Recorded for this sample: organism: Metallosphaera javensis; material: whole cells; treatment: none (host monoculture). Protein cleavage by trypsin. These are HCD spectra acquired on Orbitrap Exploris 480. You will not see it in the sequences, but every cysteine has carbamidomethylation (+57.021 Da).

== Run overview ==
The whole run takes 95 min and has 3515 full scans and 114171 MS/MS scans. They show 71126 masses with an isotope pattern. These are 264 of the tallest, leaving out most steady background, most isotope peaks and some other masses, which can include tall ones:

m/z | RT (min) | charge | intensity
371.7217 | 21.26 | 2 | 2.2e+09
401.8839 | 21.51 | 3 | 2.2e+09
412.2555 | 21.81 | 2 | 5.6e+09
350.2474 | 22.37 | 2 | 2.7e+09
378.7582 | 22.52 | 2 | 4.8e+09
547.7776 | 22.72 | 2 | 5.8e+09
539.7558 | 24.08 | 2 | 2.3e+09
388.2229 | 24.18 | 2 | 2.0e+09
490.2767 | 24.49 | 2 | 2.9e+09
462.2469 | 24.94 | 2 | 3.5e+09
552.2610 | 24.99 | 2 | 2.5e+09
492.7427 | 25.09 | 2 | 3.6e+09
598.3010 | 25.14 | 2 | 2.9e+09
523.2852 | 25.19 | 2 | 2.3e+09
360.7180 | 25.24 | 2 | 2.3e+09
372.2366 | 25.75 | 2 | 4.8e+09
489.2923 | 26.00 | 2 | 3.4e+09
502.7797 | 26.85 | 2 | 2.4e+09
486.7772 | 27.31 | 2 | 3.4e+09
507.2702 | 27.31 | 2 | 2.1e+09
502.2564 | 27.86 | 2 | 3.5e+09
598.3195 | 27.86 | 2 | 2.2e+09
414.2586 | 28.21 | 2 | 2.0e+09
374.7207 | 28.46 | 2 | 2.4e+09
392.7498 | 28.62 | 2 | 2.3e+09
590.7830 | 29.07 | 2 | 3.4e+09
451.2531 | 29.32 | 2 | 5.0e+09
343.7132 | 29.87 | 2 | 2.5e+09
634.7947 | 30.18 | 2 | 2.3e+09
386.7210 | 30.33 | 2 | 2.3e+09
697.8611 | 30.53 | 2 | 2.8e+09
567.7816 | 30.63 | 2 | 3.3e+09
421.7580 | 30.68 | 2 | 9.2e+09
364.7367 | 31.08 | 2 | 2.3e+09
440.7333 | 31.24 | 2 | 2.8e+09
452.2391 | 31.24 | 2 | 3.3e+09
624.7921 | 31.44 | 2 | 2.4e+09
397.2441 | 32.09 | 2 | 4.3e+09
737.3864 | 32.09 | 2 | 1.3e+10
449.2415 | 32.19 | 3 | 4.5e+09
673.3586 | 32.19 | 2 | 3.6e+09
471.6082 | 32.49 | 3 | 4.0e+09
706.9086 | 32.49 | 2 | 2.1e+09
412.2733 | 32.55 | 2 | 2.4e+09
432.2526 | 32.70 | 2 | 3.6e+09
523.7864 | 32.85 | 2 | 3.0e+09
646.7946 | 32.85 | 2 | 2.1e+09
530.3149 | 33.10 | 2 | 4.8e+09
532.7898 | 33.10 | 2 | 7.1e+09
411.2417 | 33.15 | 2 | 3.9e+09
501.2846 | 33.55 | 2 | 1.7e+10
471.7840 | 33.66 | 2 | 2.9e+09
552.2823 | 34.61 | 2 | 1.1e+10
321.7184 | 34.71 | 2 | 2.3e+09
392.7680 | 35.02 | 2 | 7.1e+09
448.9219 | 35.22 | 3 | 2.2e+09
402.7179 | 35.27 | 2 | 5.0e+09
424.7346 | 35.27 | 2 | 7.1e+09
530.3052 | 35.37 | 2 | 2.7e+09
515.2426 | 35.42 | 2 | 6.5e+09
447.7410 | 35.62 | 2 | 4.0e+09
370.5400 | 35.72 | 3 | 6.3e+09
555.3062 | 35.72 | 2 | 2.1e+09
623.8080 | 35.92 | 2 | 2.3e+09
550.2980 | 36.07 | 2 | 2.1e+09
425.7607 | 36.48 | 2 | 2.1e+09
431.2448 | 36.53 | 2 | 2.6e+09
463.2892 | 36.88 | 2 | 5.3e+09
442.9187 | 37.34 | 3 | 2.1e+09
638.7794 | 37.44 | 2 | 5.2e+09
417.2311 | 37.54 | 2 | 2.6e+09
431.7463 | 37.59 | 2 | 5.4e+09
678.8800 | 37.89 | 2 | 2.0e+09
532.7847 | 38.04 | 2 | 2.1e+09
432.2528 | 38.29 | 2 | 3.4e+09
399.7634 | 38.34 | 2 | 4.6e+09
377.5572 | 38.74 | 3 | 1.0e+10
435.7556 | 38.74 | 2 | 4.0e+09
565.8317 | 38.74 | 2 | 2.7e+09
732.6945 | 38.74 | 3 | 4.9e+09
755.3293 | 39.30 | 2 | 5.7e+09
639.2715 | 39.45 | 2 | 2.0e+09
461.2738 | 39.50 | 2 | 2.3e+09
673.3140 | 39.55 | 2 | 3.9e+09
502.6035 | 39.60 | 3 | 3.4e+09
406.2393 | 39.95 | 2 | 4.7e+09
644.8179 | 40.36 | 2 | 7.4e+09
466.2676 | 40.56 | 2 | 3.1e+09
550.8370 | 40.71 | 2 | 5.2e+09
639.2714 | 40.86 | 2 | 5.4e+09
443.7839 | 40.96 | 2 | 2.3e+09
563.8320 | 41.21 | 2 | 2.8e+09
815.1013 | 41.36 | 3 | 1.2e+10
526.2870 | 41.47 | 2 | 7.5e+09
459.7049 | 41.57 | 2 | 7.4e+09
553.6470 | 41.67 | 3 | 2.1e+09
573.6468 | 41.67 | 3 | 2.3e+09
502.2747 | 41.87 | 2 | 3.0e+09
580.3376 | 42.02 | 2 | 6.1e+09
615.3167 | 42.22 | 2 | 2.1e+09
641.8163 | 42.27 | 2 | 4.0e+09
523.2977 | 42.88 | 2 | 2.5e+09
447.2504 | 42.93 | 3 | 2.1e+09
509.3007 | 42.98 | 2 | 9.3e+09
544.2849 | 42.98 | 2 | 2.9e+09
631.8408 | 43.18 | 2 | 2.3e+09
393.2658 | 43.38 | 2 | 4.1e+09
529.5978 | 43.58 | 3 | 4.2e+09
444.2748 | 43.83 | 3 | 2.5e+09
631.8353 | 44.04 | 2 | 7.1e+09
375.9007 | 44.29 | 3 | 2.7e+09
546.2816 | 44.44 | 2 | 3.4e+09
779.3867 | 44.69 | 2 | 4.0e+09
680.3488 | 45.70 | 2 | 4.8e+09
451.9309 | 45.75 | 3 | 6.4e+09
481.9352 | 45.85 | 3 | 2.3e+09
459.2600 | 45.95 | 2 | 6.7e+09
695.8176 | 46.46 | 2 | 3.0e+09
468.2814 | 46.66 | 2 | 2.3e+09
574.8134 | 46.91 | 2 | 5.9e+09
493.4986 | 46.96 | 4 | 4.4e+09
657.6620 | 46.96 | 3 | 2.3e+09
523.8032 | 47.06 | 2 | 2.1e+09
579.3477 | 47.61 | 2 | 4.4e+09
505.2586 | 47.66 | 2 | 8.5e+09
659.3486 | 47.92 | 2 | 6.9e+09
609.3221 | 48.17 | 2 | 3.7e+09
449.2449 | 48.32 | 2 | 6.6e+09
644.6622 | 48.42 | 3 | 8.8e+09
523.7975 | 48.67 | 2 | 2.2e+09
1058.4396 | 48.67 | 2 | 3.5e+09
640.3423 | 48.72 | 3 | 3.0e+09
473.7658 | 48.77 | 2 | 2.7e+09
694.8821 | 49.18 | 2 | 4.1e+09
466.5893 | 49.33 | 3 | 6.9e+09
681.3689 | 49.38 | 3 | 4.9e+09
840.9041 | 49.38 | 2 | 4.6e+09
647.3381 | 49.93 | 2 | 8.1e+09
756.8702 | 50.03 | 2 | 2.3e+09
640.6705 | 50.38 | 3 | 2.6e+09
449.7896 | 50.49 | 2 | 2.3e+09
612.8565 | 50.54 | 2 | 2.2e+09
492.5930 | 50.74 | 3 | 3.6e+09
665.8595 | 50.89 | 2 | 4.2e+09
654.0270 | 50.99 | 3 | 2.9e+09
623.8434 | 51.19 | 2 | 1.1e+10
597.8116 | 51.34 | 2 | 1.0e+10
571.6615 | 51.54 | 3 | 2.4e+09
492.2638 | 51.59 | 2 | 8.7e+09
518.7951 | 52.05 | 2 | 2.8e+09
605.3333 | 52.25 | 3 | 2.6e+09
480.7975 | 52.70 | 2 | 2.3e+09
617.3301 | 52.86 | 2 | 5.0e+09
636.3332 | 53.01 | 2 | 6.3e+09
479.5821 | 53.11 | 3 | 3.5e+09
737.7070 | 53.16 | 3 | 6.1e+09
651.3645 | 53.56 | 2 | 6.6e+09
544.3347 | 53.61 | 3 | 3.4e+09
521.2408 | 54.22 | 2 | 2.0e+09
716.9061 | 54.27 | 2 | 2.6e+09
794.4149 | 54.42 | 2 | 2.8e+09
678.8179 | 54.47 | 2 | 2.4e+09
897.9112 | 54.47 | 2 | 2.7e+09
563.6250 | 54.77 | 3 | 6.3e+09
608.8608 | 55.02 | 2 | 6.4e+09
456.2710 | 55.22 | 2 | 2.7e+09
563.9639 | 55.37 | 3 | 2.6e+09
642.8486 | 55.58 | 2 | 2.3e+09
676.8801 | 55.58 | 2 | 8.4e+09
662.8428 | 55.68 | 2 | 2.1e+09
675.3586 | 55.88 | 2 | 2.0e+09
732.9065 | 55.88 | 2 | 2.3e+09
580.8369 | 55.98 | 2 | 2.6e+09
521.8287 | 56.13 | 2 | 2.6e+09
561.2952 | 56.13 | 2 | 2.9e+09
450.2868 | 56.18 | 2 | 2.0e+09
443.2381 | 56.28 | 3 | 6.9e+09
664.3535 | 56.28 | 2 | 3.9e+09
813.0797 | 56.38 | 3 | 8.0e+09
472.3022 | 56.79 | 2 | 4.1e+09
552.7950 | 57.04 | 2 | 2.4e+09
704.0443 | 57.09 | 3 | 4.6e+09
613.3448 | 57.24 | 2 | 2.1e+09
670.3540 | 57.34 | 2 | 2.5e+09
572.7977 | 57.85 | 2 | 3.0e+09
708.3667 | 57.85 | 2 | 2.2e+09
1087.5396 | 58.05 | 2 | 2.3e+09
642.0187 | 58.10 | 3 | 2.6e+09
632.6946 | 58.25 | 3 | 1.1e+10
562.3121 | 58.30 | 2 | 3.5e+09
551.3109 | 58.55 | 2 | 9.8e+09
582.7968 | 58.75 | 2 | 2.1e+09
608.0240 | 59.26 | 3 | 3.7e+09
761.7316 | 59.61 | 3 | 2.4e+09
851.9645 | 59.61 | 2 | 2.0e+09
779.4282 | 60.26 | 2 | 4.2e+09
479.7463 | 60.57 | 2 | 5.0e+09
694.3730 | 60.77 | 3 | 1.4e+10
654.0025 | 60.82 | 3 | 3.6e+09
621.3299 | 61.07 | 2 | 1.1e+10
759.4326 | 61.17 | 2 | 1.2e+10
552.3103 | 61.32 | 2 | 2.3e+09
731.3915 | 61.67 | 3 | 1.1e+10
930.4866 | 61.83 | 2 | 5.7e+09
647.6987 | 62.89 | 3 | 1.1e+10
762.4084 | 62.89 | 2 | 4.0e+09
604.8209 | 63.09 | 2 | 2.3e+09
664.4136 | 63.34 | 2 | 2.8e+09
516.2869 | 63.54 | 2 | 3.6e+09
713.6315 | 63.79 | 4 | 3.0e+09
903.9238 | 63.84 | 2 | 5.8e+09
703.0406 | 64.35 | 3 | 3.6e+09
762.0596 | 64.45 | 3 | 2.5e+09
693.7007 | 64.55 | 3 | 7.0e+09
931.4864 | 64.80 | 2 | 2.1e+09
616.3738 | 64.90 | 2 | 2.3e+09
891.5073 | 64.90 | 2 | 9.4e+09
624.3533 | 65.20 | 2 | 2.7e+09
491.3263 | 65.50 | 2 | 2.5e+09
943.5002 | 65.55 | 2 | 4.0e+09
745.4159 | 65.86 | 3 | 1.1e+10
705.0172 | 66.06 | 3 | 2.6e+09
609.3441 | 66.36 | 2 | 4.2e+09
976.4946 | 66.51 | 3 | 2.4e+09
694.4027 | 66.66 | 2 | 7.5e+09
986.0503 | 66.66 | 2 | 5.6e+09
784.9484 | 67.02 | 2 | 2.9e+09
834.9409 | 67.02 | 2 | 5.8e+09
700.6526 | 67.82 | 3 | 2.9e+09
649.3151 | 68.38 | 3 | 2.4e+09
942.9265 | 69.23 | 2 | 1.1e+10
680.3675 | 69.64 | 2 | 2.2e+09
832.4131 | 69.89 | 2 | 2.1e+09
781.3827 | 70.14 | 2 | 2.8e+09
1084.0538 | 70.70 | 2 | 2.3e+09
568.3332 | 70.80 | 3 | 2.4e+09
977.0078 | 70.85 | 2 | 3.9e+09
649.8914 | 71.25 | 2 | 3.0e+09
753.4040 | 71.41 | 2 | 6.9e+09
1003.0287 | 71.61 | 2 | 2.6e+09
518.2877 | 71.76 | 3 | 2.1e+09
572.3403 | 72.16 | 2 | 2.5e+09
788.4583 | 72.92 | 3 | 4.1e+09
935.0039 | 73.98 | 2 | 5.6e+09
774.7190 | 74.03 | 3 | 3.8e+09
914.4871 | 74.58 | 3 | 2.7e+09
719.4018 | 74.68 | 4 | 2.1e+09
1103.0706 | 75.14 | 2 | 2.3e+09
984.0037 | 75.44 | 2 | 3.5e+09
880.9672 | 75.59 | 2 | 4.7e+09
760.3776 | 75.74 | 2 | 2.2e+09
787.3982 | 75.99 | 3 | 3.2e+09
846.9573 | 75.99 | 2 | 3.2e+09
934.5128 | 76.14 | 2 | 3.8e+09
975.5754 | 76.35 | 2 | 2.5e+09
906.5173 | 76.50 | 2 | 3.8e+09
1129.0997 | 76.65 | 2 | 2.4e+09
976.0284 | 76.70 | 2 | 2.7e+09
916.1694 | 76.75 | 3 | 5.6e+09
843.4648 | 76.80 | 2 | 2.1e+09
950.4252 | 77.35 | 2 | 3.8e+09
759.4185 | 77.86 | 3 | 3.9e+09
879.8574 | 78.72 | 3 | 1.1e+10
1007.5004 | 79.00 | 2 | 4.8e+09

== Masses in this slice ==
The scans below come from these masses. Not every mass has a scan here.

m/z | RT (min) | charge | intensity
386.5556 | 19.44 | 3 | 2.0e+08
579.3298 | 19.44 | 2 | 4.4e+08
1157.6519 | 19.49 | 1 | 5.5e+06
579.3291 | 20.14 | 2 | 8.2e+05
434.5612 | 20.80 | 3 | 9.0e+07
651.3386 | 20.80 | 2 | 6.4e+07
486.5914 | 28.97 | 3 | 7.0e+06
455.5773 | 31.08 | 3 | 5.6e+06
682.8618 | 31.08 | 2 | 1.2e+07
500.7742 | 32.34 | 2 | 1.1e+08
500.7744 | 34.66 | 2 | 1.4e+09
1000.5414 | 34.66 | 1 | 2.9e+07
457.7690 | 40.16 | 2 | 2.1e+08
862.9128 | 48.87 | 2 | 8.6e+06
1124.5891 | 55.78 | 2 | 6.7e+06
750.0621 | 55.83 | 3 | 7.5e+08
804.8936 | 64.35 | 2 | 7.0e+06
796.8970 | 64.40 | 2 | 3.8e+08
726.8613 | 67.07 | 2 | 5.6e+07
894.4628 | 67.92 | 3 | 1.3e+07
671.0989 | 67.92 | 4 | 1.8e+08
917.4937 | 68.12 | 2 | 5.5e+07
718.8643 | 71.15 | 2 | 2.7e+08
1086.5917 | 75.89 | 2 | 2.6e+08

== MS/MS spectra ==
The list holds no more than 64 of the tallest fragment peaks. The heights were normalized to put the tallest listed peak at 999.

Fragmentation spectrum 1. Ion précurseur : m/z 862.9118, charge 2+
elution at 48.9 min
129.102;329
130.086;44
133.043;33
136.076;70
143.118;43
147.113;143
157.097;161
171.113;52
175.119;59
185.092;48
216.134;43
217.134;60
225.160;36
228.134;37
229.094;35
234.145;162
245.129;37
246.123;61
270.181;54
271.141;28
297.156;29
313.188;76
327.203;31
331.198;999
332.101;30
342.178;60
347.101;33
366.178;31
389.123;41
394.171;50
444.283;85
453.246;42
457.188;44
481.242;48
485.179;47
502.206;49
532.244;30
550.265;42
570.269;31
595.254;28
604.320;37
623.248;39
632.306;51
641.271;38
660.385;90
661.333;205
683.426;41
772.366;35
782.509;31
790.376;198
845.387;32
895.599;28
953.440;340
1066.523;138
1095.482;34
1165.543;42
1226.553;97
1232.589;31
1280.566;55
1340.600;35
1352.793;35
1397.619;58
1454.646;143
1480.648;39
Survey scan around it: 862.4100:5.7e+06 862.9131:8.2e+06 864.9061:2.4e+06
Candidate: GVLGGNCLYEGCIPSK with an M+1 precursor
Chance of being right: 0.99
Fragment matches: 129.102 = a2; 130.086 = y1-NH3; 133.043 = imm C(cam); 136.076 = imm Y; 143.118 = int(LG-CO); 147.113 = y1; 157.097 = b2; 171.113 = int(LG); 185.092 = int(PS); 216.134 = y2-H2O; 228.134 = int(LGG); 229.094 = int(GGN); 234.145 = y2; 270.181 = b3; 313.188 = y3-H2O; 327.203 = b4; 331.198 = y3; 332.101 = int(GNC); 342.178 = int(LGGN); 347.101 = int(EGC); 389.123 = int(GGNC); 444.283 = y4; 481.242 = b6-NH3; 641.271 = b7-NH3; 661.333 = y6; 772.366 = y7-H2O; 790.376 = y7; 953.440 = y8; 1066.523 = y9; 1226.553 = y10; 1340.600 = y11; 1397.619 = y12; 1454.646 = y13

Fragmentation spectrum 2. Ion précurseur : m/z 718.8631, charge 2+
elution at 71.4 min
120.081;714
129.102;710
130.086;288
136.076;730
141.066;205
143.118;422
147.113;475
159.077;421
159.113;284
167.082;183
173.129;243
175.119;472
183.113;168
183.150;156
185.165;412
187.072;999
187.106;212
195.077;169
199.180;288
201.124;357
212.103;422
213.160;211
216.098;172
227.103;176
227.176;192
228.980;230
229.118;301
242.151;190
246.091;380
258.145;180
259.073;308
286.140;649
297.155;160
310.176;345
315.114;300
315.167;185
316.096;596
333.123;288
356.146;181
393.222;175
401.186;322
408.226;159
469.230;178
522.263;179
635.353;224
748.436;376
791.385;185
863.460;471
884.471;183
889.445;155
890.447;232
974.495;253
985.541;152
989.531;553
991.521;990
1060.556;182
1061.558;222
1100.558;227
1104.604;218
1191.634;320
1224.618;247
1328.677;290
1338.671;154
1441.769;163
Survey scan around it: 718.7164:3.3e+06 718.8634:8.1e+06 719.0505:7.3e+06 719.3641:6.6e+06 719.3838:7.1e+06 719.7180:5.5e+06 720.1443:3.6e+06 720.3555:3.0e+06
Candidate: MNSIQDLIEFAR
Chance of being right: 0.99
Fragment matches: 120.081 = imm F; 175.119 = y1; 246.091 = b2; 297.155 = int(NSI-H2O); 315.114 = b3-H2O; 315.167 = int(NSI); 316.096 = b3-NH3; 333.123 = b3; 393.222 = y3; 522.263 = y4; 635.353 = y5; 748.436 = y6; 863.460 = y7; 974.495 = y8-NH3; 991.521 = y8; 1104.604 = y9; 1191.634 = y10

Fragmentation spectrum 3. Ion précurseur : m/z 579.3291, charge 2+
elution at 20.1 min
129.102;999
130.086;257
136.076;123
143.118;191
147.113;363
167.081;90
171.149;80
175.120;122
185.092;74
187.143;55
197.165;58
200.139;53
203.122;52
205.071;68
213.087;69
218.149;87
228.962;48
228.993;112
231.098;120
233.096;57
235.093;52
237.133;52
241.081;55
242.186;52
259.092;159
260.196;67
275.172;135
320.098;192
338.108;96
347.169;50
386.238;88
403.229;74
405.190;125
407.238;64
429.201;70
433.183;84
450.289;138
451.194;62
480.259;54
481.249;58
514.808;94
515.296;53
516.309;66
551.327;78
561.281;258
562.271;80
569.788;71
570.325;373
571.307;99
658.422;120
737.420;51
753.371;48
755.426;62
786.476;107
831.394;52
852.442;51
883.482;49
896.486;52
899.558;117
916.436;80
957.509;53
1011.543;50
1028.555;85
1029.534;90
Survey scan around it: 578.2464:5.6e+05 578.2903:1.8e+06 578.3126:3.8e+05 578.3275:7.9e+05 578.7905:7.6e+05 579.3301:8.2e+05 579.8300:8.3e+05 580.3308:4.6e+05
Candidate: EELQK(+14.02)LQGAK
Chance of being right: 0.90
Fragment matches: 129.102 = y1-H2O; 130.086 = y1-NH3; 147.113 = y1; 200.139 = y2-H2O; 218.149 = y2; 231.098 = a2; 241.081 = b2-H2O; 259.092 = b2; 275.172 = y3; 403.229 = y4; 450.289 = y8 2+; 514.808 = y9 2+; 516.309 = y5; 570.325 = p-H2O 2+; 658.422 = y6; 737.420 = b6-H2O; 755.426 = b6; 786.476 = y7; 883.482 = b7; 899.558 = y8; 1011.543 = b9

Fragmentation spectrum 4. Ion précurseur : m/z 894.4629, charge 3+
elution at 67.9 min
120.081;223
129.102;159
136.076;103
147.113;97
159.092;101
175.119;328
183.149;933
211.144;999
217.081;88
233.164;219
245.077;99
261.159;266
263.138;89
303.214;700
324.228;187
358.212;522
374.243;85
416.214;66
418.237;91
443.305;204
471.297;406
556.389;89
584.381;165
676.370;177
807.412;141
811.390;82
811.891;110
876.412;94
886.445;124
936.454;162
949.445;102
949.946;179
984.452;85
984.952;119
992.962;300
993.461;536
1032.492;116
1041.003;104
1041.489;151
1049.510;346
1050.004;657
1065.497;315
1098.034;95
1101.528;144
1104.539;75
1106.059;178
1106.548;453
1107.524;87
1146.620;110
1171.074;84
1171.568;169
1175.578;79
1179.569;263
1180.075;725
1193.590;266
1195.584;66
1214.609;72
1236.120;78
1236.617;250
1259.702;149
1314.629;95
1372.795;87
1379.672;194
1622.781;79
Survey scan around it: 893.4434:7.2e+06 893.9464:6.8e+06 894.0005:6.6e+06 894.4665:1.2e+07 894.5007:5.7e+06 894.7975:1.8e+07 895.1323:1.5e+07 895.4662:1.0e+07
Candidate: LPIFIISFENQWKEENFQDK(+27.99)K
Chance of being right: 0.80
Fragment matches: 120.081 = imm F; 129.102 = y1-H2O; 147.113 = y1; 159.092 = imm W; 183.149 = a2; 211.144 = b2; 233.164 = int(IF-CO); 261.159 = int(IF); 324.228 = b3; 358.212 = int(PIF); 418.237 = y3; 443.305 = a4; 471.297 = b4; 556.389 = a5; 584.381 = b5; 807.412 = y6; 811.390 = y12 2+; 811.891 = y12 2+ isotope; 936.454 = y7; 949.445 = y14 2+; 949.946 = y14 2+ isotope; 984.452 = y15-NH3 2+; 984.952 = y15-NH3 2+ isotope; 992.962 = y15 2+; 993.461 = y15 2+ isotope; 1041.003 = y16-NH3 2+; 1049.510 = y16 2+; 1050.004 = y16 2+ isotope; 1065.497 = y8; 1106.059 = y17 2+; 1171.074 = y18-NH3 2+; 1171.568 = y18-NH3 2+ isotope; 1175.578 = y9-H2O; 1179.569 = y18 2+; 1180.075 = y18 2+ isotope; 1193.590 = y9; 1236.120 = y19 2+; 1379.672 = y10

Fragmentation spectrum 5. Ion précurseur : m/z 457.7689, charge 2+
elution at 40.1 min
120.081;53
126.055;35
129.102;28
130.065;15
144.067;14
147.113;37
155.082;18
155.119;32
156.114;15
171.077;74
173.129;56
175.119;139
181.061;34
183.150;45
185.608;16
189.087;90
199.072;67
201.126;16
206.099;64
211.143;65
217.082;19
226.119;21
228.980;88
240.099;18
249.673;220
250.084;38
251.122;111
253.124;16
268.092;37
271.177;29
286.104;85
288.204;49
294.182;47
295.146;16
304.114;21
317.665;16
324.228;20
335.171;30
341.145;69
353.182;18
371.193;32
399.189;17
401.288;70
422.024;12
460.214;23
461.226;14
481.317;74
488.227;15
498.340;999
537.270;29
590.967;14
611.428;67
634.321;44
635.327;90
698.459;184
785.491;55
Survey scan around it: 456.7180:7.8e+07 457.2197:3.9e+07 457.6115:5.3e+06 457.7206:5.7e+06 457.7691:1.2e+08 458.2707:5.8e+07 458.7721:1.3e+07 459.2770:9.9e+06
Candidate: no confident match

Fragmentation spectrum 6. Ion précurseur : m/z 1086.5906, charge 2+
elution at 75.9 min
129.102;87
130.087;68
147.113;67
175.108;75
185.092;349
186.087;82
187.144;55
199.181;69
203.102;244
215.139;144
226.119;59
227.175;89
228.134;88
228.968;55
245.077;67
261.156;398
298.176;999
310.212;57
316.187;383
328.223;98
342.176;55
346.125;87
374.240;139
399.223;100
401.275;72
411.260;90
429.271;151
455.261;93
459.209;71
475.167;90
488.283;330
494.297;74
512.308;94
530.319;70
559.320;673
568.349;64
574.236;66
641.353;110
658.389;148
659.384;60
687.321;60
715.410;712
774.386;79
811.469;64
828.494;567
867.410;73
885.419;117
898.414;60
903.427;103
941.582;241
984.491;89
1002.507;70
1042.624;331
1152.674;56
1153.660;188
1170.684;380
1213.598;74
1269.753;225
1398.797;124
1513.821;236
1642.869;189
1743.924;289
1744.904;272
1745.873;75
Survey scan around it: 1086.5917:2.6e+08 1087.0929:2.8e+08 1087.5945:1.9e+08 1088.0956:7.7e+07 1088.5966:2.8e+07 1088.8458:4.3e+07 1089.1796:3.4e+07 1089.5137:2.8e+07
Candidate: TTLLTEDEVQTILGVANINK
Chance of being right: 0.99
Fragment matches: 129.102 = y1-H2O; 130.087 = y1-NH3; 147.113 = y1; 175.108 = a2; 185.092 = b2-H2O; 186.087 = int(AN); 187.144 = int(TL-CO); 199.181 = int(LL-CO); 203.102 = b2; 215.139 = int(TL); 227.175 = int(LL); 228.134 = int(VQ); 245.077 = int(ED); 261.156 = y2; 298.176 = b3-H2O; 310.212 = int(TLL-H2O); 316.187 = b3; 328.223 = int(TLL); 342.176 = int(NIN); 346.125 = int(TED); 374.240 = y3; 401.275 = a4; 411.260 = b4-H2O; 429.271 = b4; 459.209 = int(LTED); 475.167 = int(TEDE); 488.283 = y4; 512.308 = b5-H2O; 530.319 = b5; 559.320 = y5; 641.353 = b6-H2O; 658.389 = y6; 715.410 = y7; 774.386 = b7; 811.469 = y8-NH3; 828.494 = y8; 885.419 = b8-H2O; 903.427 = b8; 941.582 = y9; 984.491 = b9-H2O; 1002.507 = b9; 1042.624 = y10; 1152.674 = y11-H2O; 1153.660 = y11-NH3; 1170.684 = y11; 1213.598 = b11-H2O; 1269.753 = y12; 1398.797 = y13; 1513.821 = y14; 1642.869 = y15; 1743.924 = y16

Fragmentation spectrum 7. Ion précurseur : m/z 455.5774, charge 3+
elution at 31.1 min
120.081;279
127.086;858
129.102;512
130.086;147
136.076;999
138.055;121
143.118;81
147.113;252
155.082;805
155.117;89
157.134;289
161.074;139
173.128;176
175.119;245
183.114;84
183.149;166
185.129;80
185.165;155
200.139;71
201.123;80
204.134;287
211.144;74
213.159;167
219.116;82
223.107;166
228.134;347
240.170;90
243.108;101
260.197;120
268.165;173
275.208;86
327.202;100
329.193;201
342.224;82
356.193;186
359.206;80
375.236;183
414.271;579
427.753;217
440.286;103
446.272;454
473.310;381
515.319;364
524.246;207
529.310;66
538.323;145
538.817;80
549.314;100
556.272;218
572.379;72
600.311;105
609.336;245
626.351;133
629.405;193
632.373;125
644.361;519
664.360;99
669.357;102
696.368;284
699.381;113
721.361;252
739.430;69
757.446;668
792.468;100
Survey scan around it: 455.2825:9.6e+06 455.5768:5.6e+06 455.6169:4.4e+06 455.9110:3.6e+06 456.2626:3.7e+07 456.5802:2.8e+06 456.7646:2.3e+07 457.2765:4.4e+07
Candidate: KADSPGLSYASLR
Chance of being right: 0.99
Fragment matches: 136.076 = imm Y; 175.119 = y1; 183.114 = b2-NH3; 200.139 = b2; 375.236 = y3; 446.272 = y4; 556.272 = b6; 609.336 = y5; 669.357 = b7; 696.368 = y6
Likely interfering peptide: GPLETPIGK (2+, m/z 456.26): 147.113 = y1; 155.082 = b2; 204.134 = y2; 268.165 = b3; 414.271 = y4; 515.319 = y5; 644.361 = y6; 757.446 = y7

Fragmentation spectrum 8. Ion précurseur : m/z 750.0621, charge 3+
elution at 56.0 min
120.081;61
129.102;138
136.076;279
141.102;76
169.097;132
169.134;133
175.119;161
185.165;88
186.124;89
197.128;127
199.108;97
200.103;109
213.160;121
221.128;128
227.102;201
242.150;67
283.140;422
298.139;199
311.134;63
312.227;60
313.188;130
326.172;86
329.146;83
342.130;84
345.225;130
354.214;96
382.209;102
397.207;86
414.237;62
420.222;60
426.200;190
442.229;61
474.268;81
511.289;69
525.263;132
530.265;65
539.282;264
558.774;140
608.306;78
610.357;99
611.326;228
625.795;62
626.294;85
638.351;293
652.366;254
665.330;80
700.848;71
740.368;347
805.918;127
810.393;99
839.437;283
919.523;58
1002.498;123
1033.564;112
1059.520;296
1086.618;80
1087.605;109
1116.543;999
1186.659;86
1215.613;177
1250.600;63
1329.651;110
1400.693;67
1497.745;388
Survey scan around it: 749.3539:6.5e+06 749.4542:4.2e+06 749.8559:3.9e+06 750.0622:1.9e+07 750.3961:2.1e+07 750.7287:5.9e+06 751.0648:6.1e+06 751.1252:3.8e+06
Candidate: VPEAQLIPANVGGYVEHEGIR
Chance of being right: 0.99
Fragment matches: 136.076 = imm Y; 141.102 = int(PA-CO); 169.097 = int(PA); 169.134 = a2; 175.119 = y1; 197.128 = b2; 199.108 = int(PE-CO); 200.103 = int(AQ); 227.102 = int(PE); 242.150 = int(QL); 283.140 = int(PAN); 298.139 = int(PEA); 311.134 = int(EAQ-H2O); 313.188 = int(AQL); 326.172 = b3; 329.146 = int(EAQ); 345.225 = y3; 382.209 = int(PANV); 397.207 = b4; 420.222 = y7 2+; 426.200 = int(PEAQ); 442.229 = int(EAQL); 474.268 = y4; 525.263 = b5; 530.265 = y9 2+; 539.282 = int(PEAQL); 558.774 = y10 2+; 608.306 = y11 2+; 610.357 = a6; 611.326 = y5; 638.351 = b6; 652.366 = int(PEAQLI); 665.330 = y12 2+; 700.848 = y13 2+; 740.368 = y6; 805.918 = y15 2+; 839.437 = y7; 919.523 = b9; 1002.498 = y8; 1033.564 = b10; 1059.520 = y9; 1116.543 = y10; 1215.613 = y11; 1329.651 = y12; 1400.693 = y13; 1497.745 = y14

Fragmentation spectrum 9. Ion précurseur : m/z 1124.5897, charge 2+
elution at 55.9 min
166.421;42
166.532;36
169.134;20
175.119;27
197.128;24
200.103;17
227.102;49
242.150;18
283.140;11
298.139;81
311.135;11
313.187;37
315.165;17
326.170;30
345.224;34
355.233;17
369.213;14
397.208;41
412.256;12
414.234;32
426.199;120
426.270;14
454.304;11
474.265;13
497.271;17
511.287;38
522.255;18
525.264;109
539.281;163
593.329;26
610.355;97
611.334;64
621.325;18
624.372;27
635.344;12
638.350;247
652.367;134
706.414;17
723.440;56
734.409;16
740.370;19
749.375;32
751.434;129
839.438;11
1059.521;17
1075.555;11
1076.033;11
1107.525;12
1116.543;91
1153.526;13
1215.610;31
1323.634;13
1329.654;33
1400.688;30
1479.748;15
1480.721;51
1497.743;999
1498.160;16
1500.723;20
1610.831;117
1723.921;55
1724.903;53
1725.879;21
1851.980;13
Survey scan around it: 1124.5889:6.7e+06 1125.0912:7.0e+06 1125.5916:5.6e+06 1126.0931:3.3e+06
The same neutral mass as scan 8, at another charge and at about the same time. The peaks in common include scan 8's y6, y7, y9, y10, y11, y12, y13 and y14.
Candidate: VPEAQLIPANVGGYVEHEGIR
Chance of being right: 0.99
Fragment matches: 169.134 = a2; 175.119 = y1; 197.128 = b2; 200.103 = int(AQ); 227.102 = int(PE); 242.150 = int(QL); 283.140 = int(PAN); 298.139 = int(PEA); 313.187 = int(AQL); 326.170 = b3; 345.224 = y3; 355.233 = int(QLI); 369.213 = a4; 397.208 = b4; 426.199 = int(PEAQ); 426.270 = int(AQLI); 474.265 = y4; 497.271 = a5; 525.264 = b5; 539.281 = int(PEAQL); 610.355 = a6; 621.325 = b6-NH3; 638.350 = b6; 652.367 = int(PEAQLI); 723.440 = a7; 734.409 = b7-NH3; 740.370 = y6; 749.375 = y14 2+; 751.434 = b7; 839.438 = y7; 1059.521 = y9; 1116.543 = y10; 1215.610 = y11; 1329.654 = y12; 1400.688 = y13; 1480.721 = y14-NH3; 1497.743 = y14; 1610.831 = y15; 1723.921 = y16; 1851.980 = y17

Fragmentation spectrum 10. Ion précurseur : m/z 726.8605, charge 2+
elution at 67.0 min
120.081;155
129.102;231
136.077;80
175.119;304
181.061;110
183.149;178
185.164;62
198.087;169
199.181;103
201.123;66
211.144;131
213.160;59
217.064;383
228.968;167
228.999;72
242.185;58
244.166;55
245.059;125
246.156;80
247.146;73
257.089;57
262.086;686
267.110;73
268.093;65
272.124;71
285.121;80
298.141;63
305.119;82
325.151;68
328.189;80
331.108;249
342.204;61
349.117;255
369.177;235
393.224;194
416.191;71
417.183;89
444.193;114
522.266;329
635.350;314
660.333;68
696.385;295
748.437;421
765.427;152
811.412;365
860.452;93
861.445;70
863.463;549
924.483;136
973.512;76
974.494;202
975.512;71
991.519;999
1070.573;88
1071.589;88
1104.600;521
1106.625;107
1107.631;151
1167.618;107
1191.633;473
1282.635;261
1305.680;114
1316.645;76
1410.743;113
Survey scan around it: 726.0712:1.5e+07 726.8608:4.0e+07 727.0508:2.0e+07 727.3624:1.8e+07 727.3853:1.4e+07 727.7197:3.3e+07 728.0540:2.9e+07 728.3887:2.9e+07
Compared with scan 2, the neutral mass is about 15.99 Da heavier. Recurring here: that scan's y3, y4, y5, y6, y7, y8, y9 and y10. Shifted by that mass: scan 2's b2 to 262.086, b3 to 349.117.
Candidate: M(+15.99)NSIQDLIEFAR
Chance of being right: 0.99
Fragment matches: 120.081 = imm F; 175.119 = y1; 198.087 = b2-CH4SO; 201.123 = int(SI); 245.059 = b2-NH3; 246.156 = y2; 262.086 = b2; 285.121 = b3-CH4SO; 331.108 = b3-H2O; 342.204 = int(DLI); 349.117 = b3; 393.224 = y3; 444.193 = b4-H2O; 522.266 = y4; 635.350 = y5; 748.437 = y6; 863.463 = y7; 973.512 = y8-H2O; 974.494 = y8-NH3; 991.519 = y8; 1104.600 = y9; 1191.633 = y10; 1305.680 = y11

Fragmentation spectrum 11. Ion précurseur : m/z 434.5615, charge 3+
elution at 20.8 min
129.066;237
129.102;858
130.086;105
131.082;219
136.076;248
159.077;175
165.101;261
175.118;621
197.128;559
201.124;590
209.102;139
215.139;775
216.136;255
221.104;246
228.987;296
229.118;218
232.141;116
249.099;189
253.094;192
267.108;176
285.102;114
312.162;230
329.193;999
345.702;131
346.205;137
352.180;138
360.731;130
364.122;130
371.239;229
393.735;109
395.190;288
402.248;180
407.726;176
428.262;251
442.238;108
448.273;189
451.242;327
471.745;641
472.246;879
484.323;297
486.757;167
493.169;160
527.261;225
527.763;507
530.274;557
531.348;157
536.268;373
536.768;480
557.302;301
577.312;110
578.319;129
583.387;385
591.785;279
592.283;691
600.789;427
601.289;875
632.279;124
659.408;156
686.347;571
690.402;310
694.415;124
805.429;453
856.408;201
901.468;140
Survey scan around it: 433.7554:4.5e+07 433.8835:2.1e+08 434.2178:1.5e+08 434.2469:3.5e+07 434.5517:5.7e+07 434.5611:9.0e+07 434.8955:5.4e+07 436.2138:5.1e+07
Candidate: EISASKEEVPGR
Chance of being right: 0.99
Fragment matches: 165.101 = y3 2+; 175.118 = y1; 215.139 = a2; 232.141 = y2; 312.162 = b3-H2O; 329.193 = y3; 407.726 = y7 2+; 428.262 = y4; 442.238 = y8-H2O 2+; 451.242 = y8 2+; 486.757 = y9 2+; 527.261 = b10-NH3 2+; 530.274 = y10 2+; 557.302 = y5; 686.347 = y6; 856.408 = b8-H2O; 901.468 = y8

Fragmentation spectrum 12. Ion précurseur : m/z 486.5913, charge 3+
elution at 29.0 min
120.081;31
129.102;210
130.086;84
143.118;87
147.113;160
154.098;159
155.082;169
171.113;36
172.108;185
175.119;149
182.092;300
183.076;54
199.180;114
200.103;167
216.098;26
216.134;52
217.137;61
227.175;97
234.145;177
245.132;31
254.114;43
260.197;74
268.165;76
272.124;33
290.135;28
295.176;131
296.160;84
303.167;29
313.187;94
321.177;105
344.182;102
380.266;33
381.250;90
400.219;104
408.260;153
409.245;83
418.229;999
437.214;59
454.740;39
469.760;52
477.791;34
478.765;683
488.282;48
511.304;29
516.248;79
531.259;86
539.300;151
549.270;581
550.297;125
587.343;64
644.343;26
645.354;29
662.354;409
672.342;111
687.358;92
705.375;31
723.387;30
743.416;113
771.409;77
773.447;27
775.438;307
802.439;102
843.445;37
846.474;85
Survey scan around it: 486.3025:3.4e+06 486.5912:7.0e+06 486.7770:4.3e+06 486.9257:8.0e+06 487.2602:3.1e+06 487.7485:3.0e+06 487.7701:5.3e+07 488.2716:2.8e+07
Candidate: RGGTSGVGVHLFDR
Chance of being right: 0.90
Fragment matches: 120.081 = imm F; 175.119 = y1; 344.182 = y5 2+; 437.214 = y3; 454.740 = b10 2+; 516.248 = b6; 550.297 = y4; 644.343 = a8; 672.342 = b8; 687.358 = y5; 743.416 = a9; 771.409 = b9; 843.445 = y7

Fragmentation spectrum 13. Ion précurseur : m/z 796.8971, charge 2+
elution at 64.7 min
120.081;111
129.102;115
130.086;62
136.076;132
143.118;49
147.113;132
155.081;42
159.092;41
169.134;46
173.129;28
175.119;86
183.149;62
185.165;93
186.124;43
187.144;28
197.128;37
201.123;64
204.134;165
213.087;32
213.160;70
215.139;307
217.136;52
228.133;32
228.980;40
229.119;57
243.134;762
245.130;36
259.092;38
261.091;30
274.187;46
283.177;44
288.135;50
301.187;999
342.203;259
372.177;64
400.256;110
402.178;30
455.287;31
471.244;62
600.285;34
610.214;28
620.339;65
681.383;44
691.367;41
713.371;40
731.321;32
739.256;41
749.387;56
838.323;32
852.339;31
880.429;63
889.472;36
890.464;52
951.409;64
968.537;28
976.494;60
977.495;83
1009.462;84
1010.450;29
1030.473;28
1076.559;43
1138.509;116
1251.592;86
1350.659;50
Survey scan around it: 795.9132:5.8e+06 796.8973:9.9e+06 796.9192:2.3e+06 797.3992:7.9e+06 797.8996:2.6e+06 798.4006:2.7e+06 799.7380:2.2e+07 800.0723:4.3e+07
Candidate: IEVLEEMEGYVPGK
Chance of being right: 0.99
Fragment matches: 129.102 = y1-H2O; 130.086 = y1-NH3; 136.076 = imm Y; 147.113 = y1; 155.081 = int(PG); 169.134 = int(VP-CO); 185.165 = int(VL-CO); 186.124 = y2-H2O; 197.128 = int(VP); 201.123 = int(EV-CO); 204.134 = y2; 213.160 = int(VL); 215.139 = a2; 229.119 = int(EV); 243.134 = b2; 259.092 = int(EE); 261.091 = int(EM); 283.177 = y3-H2O; 301.187 = y3; 342.203 = b3; 372.177 = int(LEE); 400.256 = y4; 455.287 = b4; 471.244 = int(EVLE); 620.339 = y6; 713.371 = b6; 749.387 = y7; 880.429 = y8; 1009.462 = y9; 1030.473 = b9; 1138.509 = y10; 1251.592 = y11; 1350.659 = y12

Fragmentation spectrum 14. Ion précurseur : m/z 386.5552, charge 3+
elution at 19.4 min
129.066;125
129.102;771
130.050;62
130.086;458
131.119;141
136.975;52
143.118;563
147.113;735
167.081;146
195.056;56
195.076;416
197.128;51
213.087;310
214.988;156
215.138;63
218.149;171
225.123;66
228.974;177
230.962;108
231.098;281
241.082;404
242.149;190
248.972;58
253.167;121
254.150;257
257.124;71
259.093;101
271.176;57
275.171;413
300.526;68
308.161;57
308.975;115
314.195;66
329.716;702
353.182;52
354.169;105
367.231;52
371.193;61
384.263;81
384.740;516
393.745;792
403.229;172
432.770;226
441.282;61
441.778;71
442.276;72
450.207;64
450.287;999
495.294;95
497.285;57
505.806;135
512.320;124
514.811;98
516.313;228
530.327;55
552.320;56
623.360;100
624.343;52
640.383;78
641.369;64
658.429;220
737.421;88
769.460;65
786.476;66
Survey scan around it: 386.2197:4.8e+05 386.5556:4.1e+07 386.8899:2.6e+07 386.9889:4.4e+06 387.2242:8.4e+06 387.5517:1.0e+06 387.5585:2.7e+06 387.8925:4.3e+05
Same neutral mass as scan 3, at another charge. Shared peaks include scan 3's y2, y3, y4, y5, y6, y7, y8 2+ and y9 2+.
Candidate: EELQK(+14.02)LQGAK
Chance of being right: 0.90
Fragment matches: 129.066 = int(GA); 129.102 = y1-H2O; 130.086 = y1-NH3; 147.113 = y1; 218.149 = y2; 231.098 = a2; 241.082 = b2-H2O; 242.149 = int(LQ); 257.124 = int(QGA); 259.093 = b2; 271.176 = int(QK(+14.02)); 275.171 = y3; 300.526 = y8 3+; 329.716 = y6 2+; 353.182 = int(ELQ-H2O); 354.169 = b3-H2O; 371.193 = int(ELQ); 384.263 = int(LQK(+14.02)); 393.745 = y7 2+; 403.229 = y4; 441.282 = int(K(+14.02)LQG); 441.778 = y8-NH3 2+; 442.276 = y8-NH3 2+ isotope; 450.287 = y8 2+; 505.806 = y9-H2O 2+; 512.320 = int(QK(+14.02)LQ); 514.811 = y9 2+; 516.313 = y5; 658.429 = y6; 737.421 = b6-H2O; 769.460 = y7-NH3; 786.476 = y7

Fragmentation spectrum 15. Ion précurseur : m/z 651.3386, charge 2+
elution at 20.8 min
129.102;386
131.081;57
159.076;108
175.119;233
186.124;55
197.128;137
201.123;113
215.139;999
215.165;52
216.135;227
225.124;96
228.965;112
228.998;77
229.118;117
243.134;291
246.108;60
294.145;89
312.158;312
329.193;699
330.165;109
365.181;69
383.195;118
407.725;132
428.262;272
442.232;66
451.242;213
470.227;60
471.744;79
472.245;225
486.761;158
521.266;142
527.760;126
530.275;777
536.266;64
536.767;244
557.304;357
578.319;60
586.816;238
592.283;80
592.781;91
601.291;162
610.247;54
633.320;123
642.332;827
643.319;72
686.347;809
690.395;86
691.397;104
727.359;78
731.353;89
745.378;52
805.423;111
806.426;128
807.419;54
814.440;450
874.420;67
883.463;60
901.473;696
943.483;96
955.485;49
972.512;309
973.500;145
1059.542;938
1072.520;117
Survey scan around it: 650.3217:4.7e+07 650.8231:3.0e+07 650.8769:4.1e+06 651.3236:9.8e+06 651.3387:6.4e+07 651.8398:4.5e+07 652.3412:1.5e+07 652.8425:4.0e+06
Same neutral mass as scan 11, in a different charge state and at about the same time. Shared peaks include scan 11's y4, y5, y6, y7 2+, y8, y8 2+, y9 2+ and y10 2+.
Candidate: EISASKEEVPGR
Chance of being right: 0.99
Fragment matches: 131.081 = int(SA-CO); 159.076 = int(SA); 175.119 = y1; 197.128 = int(VP); 201.123 = int(IS); 215.139 = a2; 216.135 = int(SK); 225.124 = b2-H2O; 229.118 = int(EV); 243.134 = b2; 246.108 = int(SAS); 312.158 = b3-H2O; 329.193 = y3; 330.165 = b3; 383.195 = b4-H2O; 407.725 = y7 2+; 428.262 = y4; 442.232 = y8-H2O 2+; 451.242 = y8 2+; 470.227 = b5-H2O; 486.761 = y9 2+; 521.266 = y10-H2O 2+; 530.275 = y10 2+; 557.304 = y5; 586.816 = y11 2+; 642.332 = p-H2O 2+; 686.347 = y6; 727.359 = b7-H2O; 745.378 = b7; 814.440 = y7; 874.420 = b8; 883.463 = y8-H2O; 901.473 = y8; 972.512 = y9; 1059.542 = y10

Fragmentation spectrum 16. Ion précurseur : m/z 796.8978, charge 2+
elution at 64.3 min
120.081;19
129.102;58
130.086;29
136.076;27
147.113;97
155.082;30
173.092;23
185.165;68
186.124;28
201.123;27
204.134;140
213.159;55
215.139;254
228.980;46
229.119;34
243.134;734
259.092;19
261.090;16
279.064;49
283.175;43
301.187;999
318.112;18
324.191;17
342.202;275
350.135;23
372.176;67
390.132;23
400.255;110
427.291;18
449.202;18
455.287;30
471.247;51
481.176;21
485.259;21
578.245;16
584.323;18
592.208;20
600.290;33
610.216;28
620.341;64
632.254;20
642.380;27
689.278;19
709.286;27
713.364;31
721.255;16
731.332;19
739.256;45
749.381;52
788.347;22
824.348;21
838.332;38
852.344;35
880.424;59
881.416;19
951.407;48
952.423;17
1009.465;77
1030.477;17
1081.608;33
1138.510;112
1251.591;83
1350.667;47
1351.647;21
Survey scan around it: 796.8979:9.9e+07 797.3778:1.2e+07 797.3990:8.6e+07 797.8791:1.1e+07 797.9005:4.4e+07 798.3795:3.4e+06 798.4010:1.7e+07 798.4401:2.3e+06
Same precursor as scan 13 and at about the same time. Recurring here: scan 13's y4, y6, y7, y8, y9, y10, y11 and y12.
Candidate: IEVLEEMEGYVPGK
Chance of being right: 0.99
Fragment matches: 129.102 = y1-H2O; 130.086 = y1-NH3; 136.076 = imm Y; 147.113 = y1; 155.082 = int(PG); 185.165 = int(VL-CO); 186.124 = y2-H2O; 201.123 = int(EV-CO); 204.134 = y2; 213.159 = int(VL); 215.139 = a2; 229.119 = int(EV); 243.134 = b2; 259.092 = int(EE); 261.090 = int(EM); 283.175 = y3-H2O; 301.187 = y3; 318.112 = int(MEG); 324.191 = b3-H2O; 342.202 = b3; 350.135 = int(EGY); 372.176 = int(LEE); 390.132 = int(EEM); 400.255 = y4; 427.291 = a4; 449.202 = int(EGYV); 455.287 = b4; 471.247 = int(EVLE); 481.176 = int(MEGY); 584.323 = b5; 620.341 = y6; 749.381 = y7; 880.424 = y8; 1009.465 = y9; 1030.477 = b9; 1138.510 = y10; 1251.591 = y11; 1350.667 = y12

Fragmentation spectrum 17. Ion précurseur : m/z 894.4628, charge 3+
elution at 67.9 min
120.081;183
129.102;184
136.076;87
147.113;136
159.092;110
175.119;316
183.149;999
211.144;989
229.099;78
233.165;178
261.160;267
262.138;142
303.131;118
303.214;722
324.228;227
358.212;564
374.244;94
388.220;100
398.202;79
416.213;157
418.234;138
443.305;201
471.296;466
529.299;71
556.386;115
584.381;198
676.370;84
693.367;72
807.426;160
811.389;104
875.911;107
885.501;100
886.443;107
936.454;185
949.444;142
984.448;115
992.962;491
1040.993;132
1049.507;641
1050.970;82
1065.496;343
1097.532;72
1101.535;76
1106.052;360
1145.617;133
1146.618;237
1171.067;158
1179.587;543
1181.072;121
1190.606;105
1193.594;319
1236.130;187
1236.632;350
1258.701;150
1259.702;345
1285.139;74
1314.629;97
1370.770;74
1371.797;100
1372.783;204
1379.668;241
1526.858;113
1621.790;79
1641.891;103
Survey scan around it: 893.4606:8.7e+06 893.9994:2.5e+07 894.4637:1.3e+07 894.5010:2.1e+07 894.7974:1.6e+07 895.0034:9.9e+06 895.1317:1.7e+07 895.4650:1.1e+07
Candidate: LPIFIISFENQWKEENFQDK(+27.99)K
Chance of being right: 0.85
Fragment matches: 120.081 = imm F; 129.102 = y1-H2O; 147.113 = y1; 159.092 = imm W; 183.149 = a2; 211.144 = b2; 233.165 = int(IF-CO); 261.160 = int(IF); 324.228 = b3; 358.212 = int(PIF); 374.244 = int(IFI); 418.234 = y3; 443.305 = a4; 471.296 = b4; 556.386 = a5; 584.381 = b5; 693.367 = y5; 811.389 = y12 2+; 875.911 = y13 2+; 936.454 = y7; 949.444 = y14 2+; 984.448 = y15-NH3 2+; 992.962 = y15 2+; 1040.993 = y16-NH3 2+; 1049.507 = y16 2+; 1065.496 = y8; 1097.532 = y17-NH3 2+; 1106.052 = y17 2+; 1171.067 = y18-NH3 2+; 1179.587 = y18 2+; 1181.072 = b19-H2O 2+; 1193.594 = y9; 1236.130 = y19 2+; 1236.632 = y19 2+ isotope; 1379.668 = y10; 1621.790 = y12

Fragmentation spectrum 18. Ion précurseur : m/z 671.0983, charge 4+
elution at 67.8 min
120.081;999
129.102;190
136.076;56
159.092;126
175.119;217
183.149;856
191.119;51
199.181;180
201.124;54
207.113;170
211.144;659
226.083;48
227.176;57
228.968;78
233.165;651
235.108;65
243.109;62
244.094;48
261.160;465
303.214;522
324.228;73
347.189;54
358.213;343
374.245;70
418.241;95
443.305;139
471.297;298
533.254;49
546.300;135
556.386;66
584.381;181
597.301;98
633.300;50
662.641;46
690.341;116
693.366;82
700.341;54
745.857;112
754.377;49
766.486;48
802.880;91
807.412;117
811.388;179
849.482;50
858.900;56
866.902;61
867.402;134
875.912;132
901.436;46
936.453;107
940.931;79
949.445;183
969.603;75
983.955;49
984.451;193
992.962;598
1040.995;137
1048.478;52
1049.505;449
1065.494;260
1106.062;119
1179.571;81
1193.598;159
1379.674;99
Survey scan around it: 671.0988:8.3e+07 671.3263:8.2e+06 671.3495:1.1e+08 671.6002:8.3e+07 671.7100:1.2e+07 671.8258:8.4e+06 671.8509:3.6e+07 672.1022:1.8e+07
The same neutral mass as scan 17, in a different charge state and at about the same time. The peaks in common include that scan's y10, y12 2+, y13 2+, y14 2+, y15 2+, y16 2+, y17 2+ and y18 2+.
Candidate: LPIFIISFENQWKEENFQDK(+27.99)K
Chance of being right: 0.85
Fragment matches: 120.081 = imm F; 129.102 = y1-H2O; 159.092 = imm W; 183.149 = a2; 199.181 = int(II-CO); 201.124 = int(IS); 207.113 = int(SF-CO); 211.144 = b2; 226.083 = int(EN-H2O); 227.176 = int(II); 233.165 = int(IF-CO); 235.108 = int(SF); 243.109 = int(NQ); 244.094 = int(EN); 261.160 = int(IF); 324.228 = b3; 347.189 = y5 2+; 358.213 = int(PIF); 374.245 = int(IFI); 418.241 = y3; 443.305 = a4; 471.297 = b4; 533.254 = y8 2+; 546.300 = y4; 584.381 = b5; 597.301 = y9 2+; 633.300 = y14 3+; 690.341 = y10 2+; 693.366 = y5; 745.857 = y11-NH3 2+; 754.377 = y11 2+; 766.486 = b7-H2O; 802.880 = y12-NH3 2+; 807.412 = y6; 811.388 = y12 2+; 866.902 = y13-H2O 2+; 867.402 = y13-NH3 2+; 875.912 = y13 2+; 936.453 = y7; 940.931 = y14-NH3 2+; 949.445 = y14 2+; 983.955 = y15-H2O 2+; 984.451 = y15-NH3 2+; 992.962 = y15 2+; 1040.995 = y16-NH3 2+; 1048.478 = y8-NH3; 1049.505 = y16 2+; 1065.494 = y8; 1106.062 = y17 2+; 1179.571 = y18 2+; 1193.598 = y9; 1379.674 = y10

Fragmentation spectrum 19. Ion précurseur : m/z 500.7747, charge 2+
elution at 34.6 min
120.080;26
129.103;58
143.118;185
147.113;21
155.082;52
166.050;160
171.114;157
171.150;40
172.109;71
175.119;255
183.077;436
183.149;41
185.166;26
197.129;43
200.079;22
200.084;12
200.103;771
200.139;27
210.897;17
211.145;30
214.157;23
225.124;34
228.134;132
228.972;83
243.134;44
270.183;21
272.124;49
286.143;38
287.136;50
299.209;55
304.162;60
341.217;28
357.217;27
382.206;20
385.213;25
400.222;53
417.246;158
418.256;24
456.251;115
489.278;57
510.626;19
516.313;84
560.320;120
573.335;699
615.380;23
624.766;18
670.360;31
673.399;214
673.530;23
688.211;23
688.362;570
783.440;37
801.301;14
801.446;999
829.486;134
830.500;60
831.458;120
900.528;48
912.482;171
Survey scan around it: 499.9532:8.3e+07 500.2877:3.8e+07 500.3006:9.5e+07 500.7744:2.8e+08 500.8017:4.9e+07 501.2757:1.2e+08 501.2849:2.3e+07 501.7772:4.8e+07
Candidate: AQLDGVLER
Chance of being right: 0.99
Fragment matches: 172.109 = a2; 175.119 = y1; 183.077 = b2-NH3; 200.103 = b2; 225.124 = int(LE-H2O); 243.134 = int(LE); 270.183 = int(GVL); 272.124 = int(DGV); 287.136 = y2-NH3; 304.162 = y2; 400.222 = y3-NH3; 417.246 = y3; 456.251 = y8-H2O 2+; 516.313 = y4; 573.335 = y5; 688.362 = y6; 783.440 = y7-H2O; 801.446 = y7; 912.482 = y8-NH3
Likely interfering peptide: VAGVLASVGAR (2+, m/z 500.30): 171.114 = b2; 228.134 = b3; 489.278 = y5; 673.399 = y7; 829.486 = y9; 900.528 = y10

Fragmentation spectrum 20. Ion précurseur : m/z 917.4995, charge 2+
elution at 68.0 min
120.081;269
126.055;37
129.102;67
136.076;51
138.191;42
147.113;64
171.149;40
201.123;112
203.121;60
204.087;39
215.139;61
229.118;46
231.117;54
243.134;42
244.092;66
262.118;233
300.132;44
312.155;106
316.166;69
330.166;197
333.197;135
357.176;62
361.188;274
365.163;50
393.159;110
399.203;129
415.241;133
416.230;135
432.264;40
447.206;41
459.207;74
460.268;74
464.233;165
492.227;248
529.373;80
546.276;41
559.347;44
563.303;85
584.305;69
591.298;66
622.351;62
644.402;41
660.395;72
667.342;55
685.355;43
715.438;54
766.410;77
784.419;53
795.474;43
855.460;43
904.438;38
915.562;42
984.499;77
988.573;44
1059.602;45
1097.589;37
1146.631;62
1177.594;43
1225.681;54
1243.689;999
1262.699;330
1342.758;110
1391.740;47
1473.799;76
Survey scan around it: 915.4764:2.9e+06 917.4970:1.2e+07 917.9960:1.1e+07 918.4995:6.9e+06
Candidate: LTDIEPSYSIADGILVK
Chance of being right: 0.99
Fragment matches: 129.102 = y1-H2O; 136.076 = imm Y; 147.113 = y1; 215.139 = b2; 312.155 = b3-H2O; 330.166 = b3; 529.373 = y5; 644.402 = y6; 715.438 = y7; 915.562 = y9; 1262.699 = y12; 1391.740 = y13

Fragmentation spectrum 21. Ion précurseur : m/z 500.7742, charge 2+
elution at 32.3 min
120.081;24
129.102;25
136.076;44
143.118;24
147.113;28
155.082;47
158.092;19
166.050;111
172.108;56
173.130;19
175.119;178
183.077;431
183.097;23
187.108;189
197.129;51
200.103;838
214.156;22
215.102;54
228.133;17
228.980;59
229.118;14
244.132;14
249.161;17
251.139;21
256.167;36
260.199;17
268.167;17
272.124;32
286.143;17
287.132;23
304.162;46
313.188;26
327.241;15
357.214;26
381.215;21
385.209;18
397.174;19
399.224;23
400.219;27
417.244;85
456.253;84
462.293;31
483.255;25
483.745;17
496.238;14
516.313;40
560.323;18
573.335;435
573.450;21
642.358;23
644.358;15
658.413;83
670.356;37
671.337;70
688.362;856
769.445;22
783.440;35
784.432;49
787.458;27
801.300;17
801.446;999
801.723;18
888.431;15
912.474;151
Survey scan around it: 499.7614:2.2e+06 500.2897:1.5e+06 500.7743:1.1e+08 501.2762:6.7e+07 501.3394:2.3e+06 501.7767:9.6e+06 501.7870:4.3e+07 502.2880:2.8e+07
Same precursor as scan 19, but 2 min earlier. Recurring here: scan 19's b2, y1, y2, y3, y4, y5, y6 and y7.
Candidate: AQLDGVLER
Chance of being right: 0.99
Fragment matches: 158.092 = y1-NH3; 172.108 = a2; 175.119 = y1; 183.077 = b2-NH3; 200.103 = b2; 229.118 = int(LD); 272.124 = int(DGV); 287.132 = y2-NH3; 304.162 = y2; 313.188 = b3; 385.209 = int(LDGV); 399.224 = int(GVLE); 400.219 = y3-NH3; 417.244 = y3; 456.253 = y8-H2O 2+; 516.313 = y4; 573.335 = y5; 670.356 = y6-H2O; 671.337 = y6-NH3; 688.362 = y6; 783.440 = y7-H2O; 801.446 = y7; 912.474 = y8-NH3

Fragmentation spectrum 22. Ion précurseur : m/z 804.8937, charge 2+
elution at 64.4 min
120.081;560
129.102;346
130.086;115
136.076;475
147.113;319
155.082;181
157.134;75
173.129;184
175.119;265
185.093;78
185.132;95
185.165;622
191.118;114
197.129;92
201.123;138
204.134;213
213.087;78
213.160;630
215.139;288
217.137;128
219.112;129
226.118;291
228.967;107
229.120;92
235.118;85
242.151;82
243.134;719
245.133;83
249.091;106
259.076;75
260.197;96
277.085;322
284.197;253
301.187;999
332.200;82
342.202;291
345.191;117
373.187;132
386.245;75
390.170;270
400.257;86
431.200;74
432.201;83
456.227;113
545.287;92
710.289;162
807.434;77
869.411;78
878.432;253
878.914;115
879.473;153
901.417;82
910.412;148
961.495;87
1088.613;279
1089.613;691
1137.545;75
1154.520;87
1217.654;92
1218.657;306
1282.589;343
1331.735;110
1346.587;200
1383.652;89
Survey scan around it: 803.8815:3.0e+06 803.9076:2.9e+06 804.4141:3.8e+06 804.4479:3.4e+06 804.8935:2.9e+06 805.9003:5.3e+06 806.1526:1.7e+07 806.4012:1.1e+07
Against scan 16, this peptide measures about 15.99 Da heavier. Recurring here: that scan's b2, b3, y1, y2, y3 and y4.
Candidate: IEVLEEM(+15.99)EGYVPGK
Chance of being right: 0.98
Fragment matches: 129.102 = y1-H2O; 130.086 = y1-NH3; 136.076 = imm Y; 147.113 = y1; 204.134 = y2; 215.139 = a2; 243.134 = b2; 301.187 = y3; 342.202 = b3; 400.257 = y4

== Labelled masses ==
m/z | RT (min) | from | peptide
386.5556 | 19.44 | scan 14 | EELQK(+14.02)LQGAK
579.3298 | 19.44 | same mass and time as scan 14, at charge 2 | EELQK(+14.02)LQGAK
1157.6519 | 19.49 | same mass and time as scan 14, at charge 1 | EELQK(+14.02)LQGAK
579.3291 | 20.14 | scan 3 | EELQK(+14.02)LQGAK
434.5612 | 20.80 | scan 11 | EISASKEEVPGR
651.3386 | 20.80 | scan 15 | EISASKEEVPGR
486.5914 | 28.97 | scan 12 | RGGTSGVGVHLFDR
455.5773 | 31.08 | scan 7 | KADSPGLSYASLR
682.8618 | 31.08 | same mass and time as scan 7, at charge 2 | KADSPGLSYASLR
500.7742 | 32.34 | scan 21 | AQLDGVLER
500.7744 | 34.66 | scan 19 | AQLDGVLER
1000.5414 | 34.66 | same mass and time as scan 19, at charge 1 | AQLDGVLER
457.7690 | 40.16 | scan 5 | unknown
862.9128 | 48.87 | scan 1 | GVLGGNCLYEGCIPSK with an M+1 precursor
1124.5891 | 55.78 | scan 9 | VPEAQLIPANVGGYVEHEGIR
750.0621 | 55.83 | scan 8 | VPEAQLIPANVGGYVEHEGIR
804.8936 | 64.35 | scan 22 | IEVLEEM(+15.99)EGYVPGK
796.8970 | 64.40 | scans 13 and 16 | IEVLEEMEGYVPGK
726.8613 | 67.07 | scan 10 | M(+15.99)NSIQDLIEFAR
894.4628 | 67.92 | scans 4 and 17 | LPIFIISFENQWKEENFQDK(+27.99)K
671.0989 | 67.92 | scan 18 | LPIFIISFENQWKEENFQDK(+27.99)K
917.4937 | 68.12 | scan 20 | LTDIEPSYSIADGILVK
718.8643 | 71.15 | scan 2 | MNSIQDLIEFAR
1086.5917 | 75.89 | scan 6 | TTLLTEDEVQTILGVANINK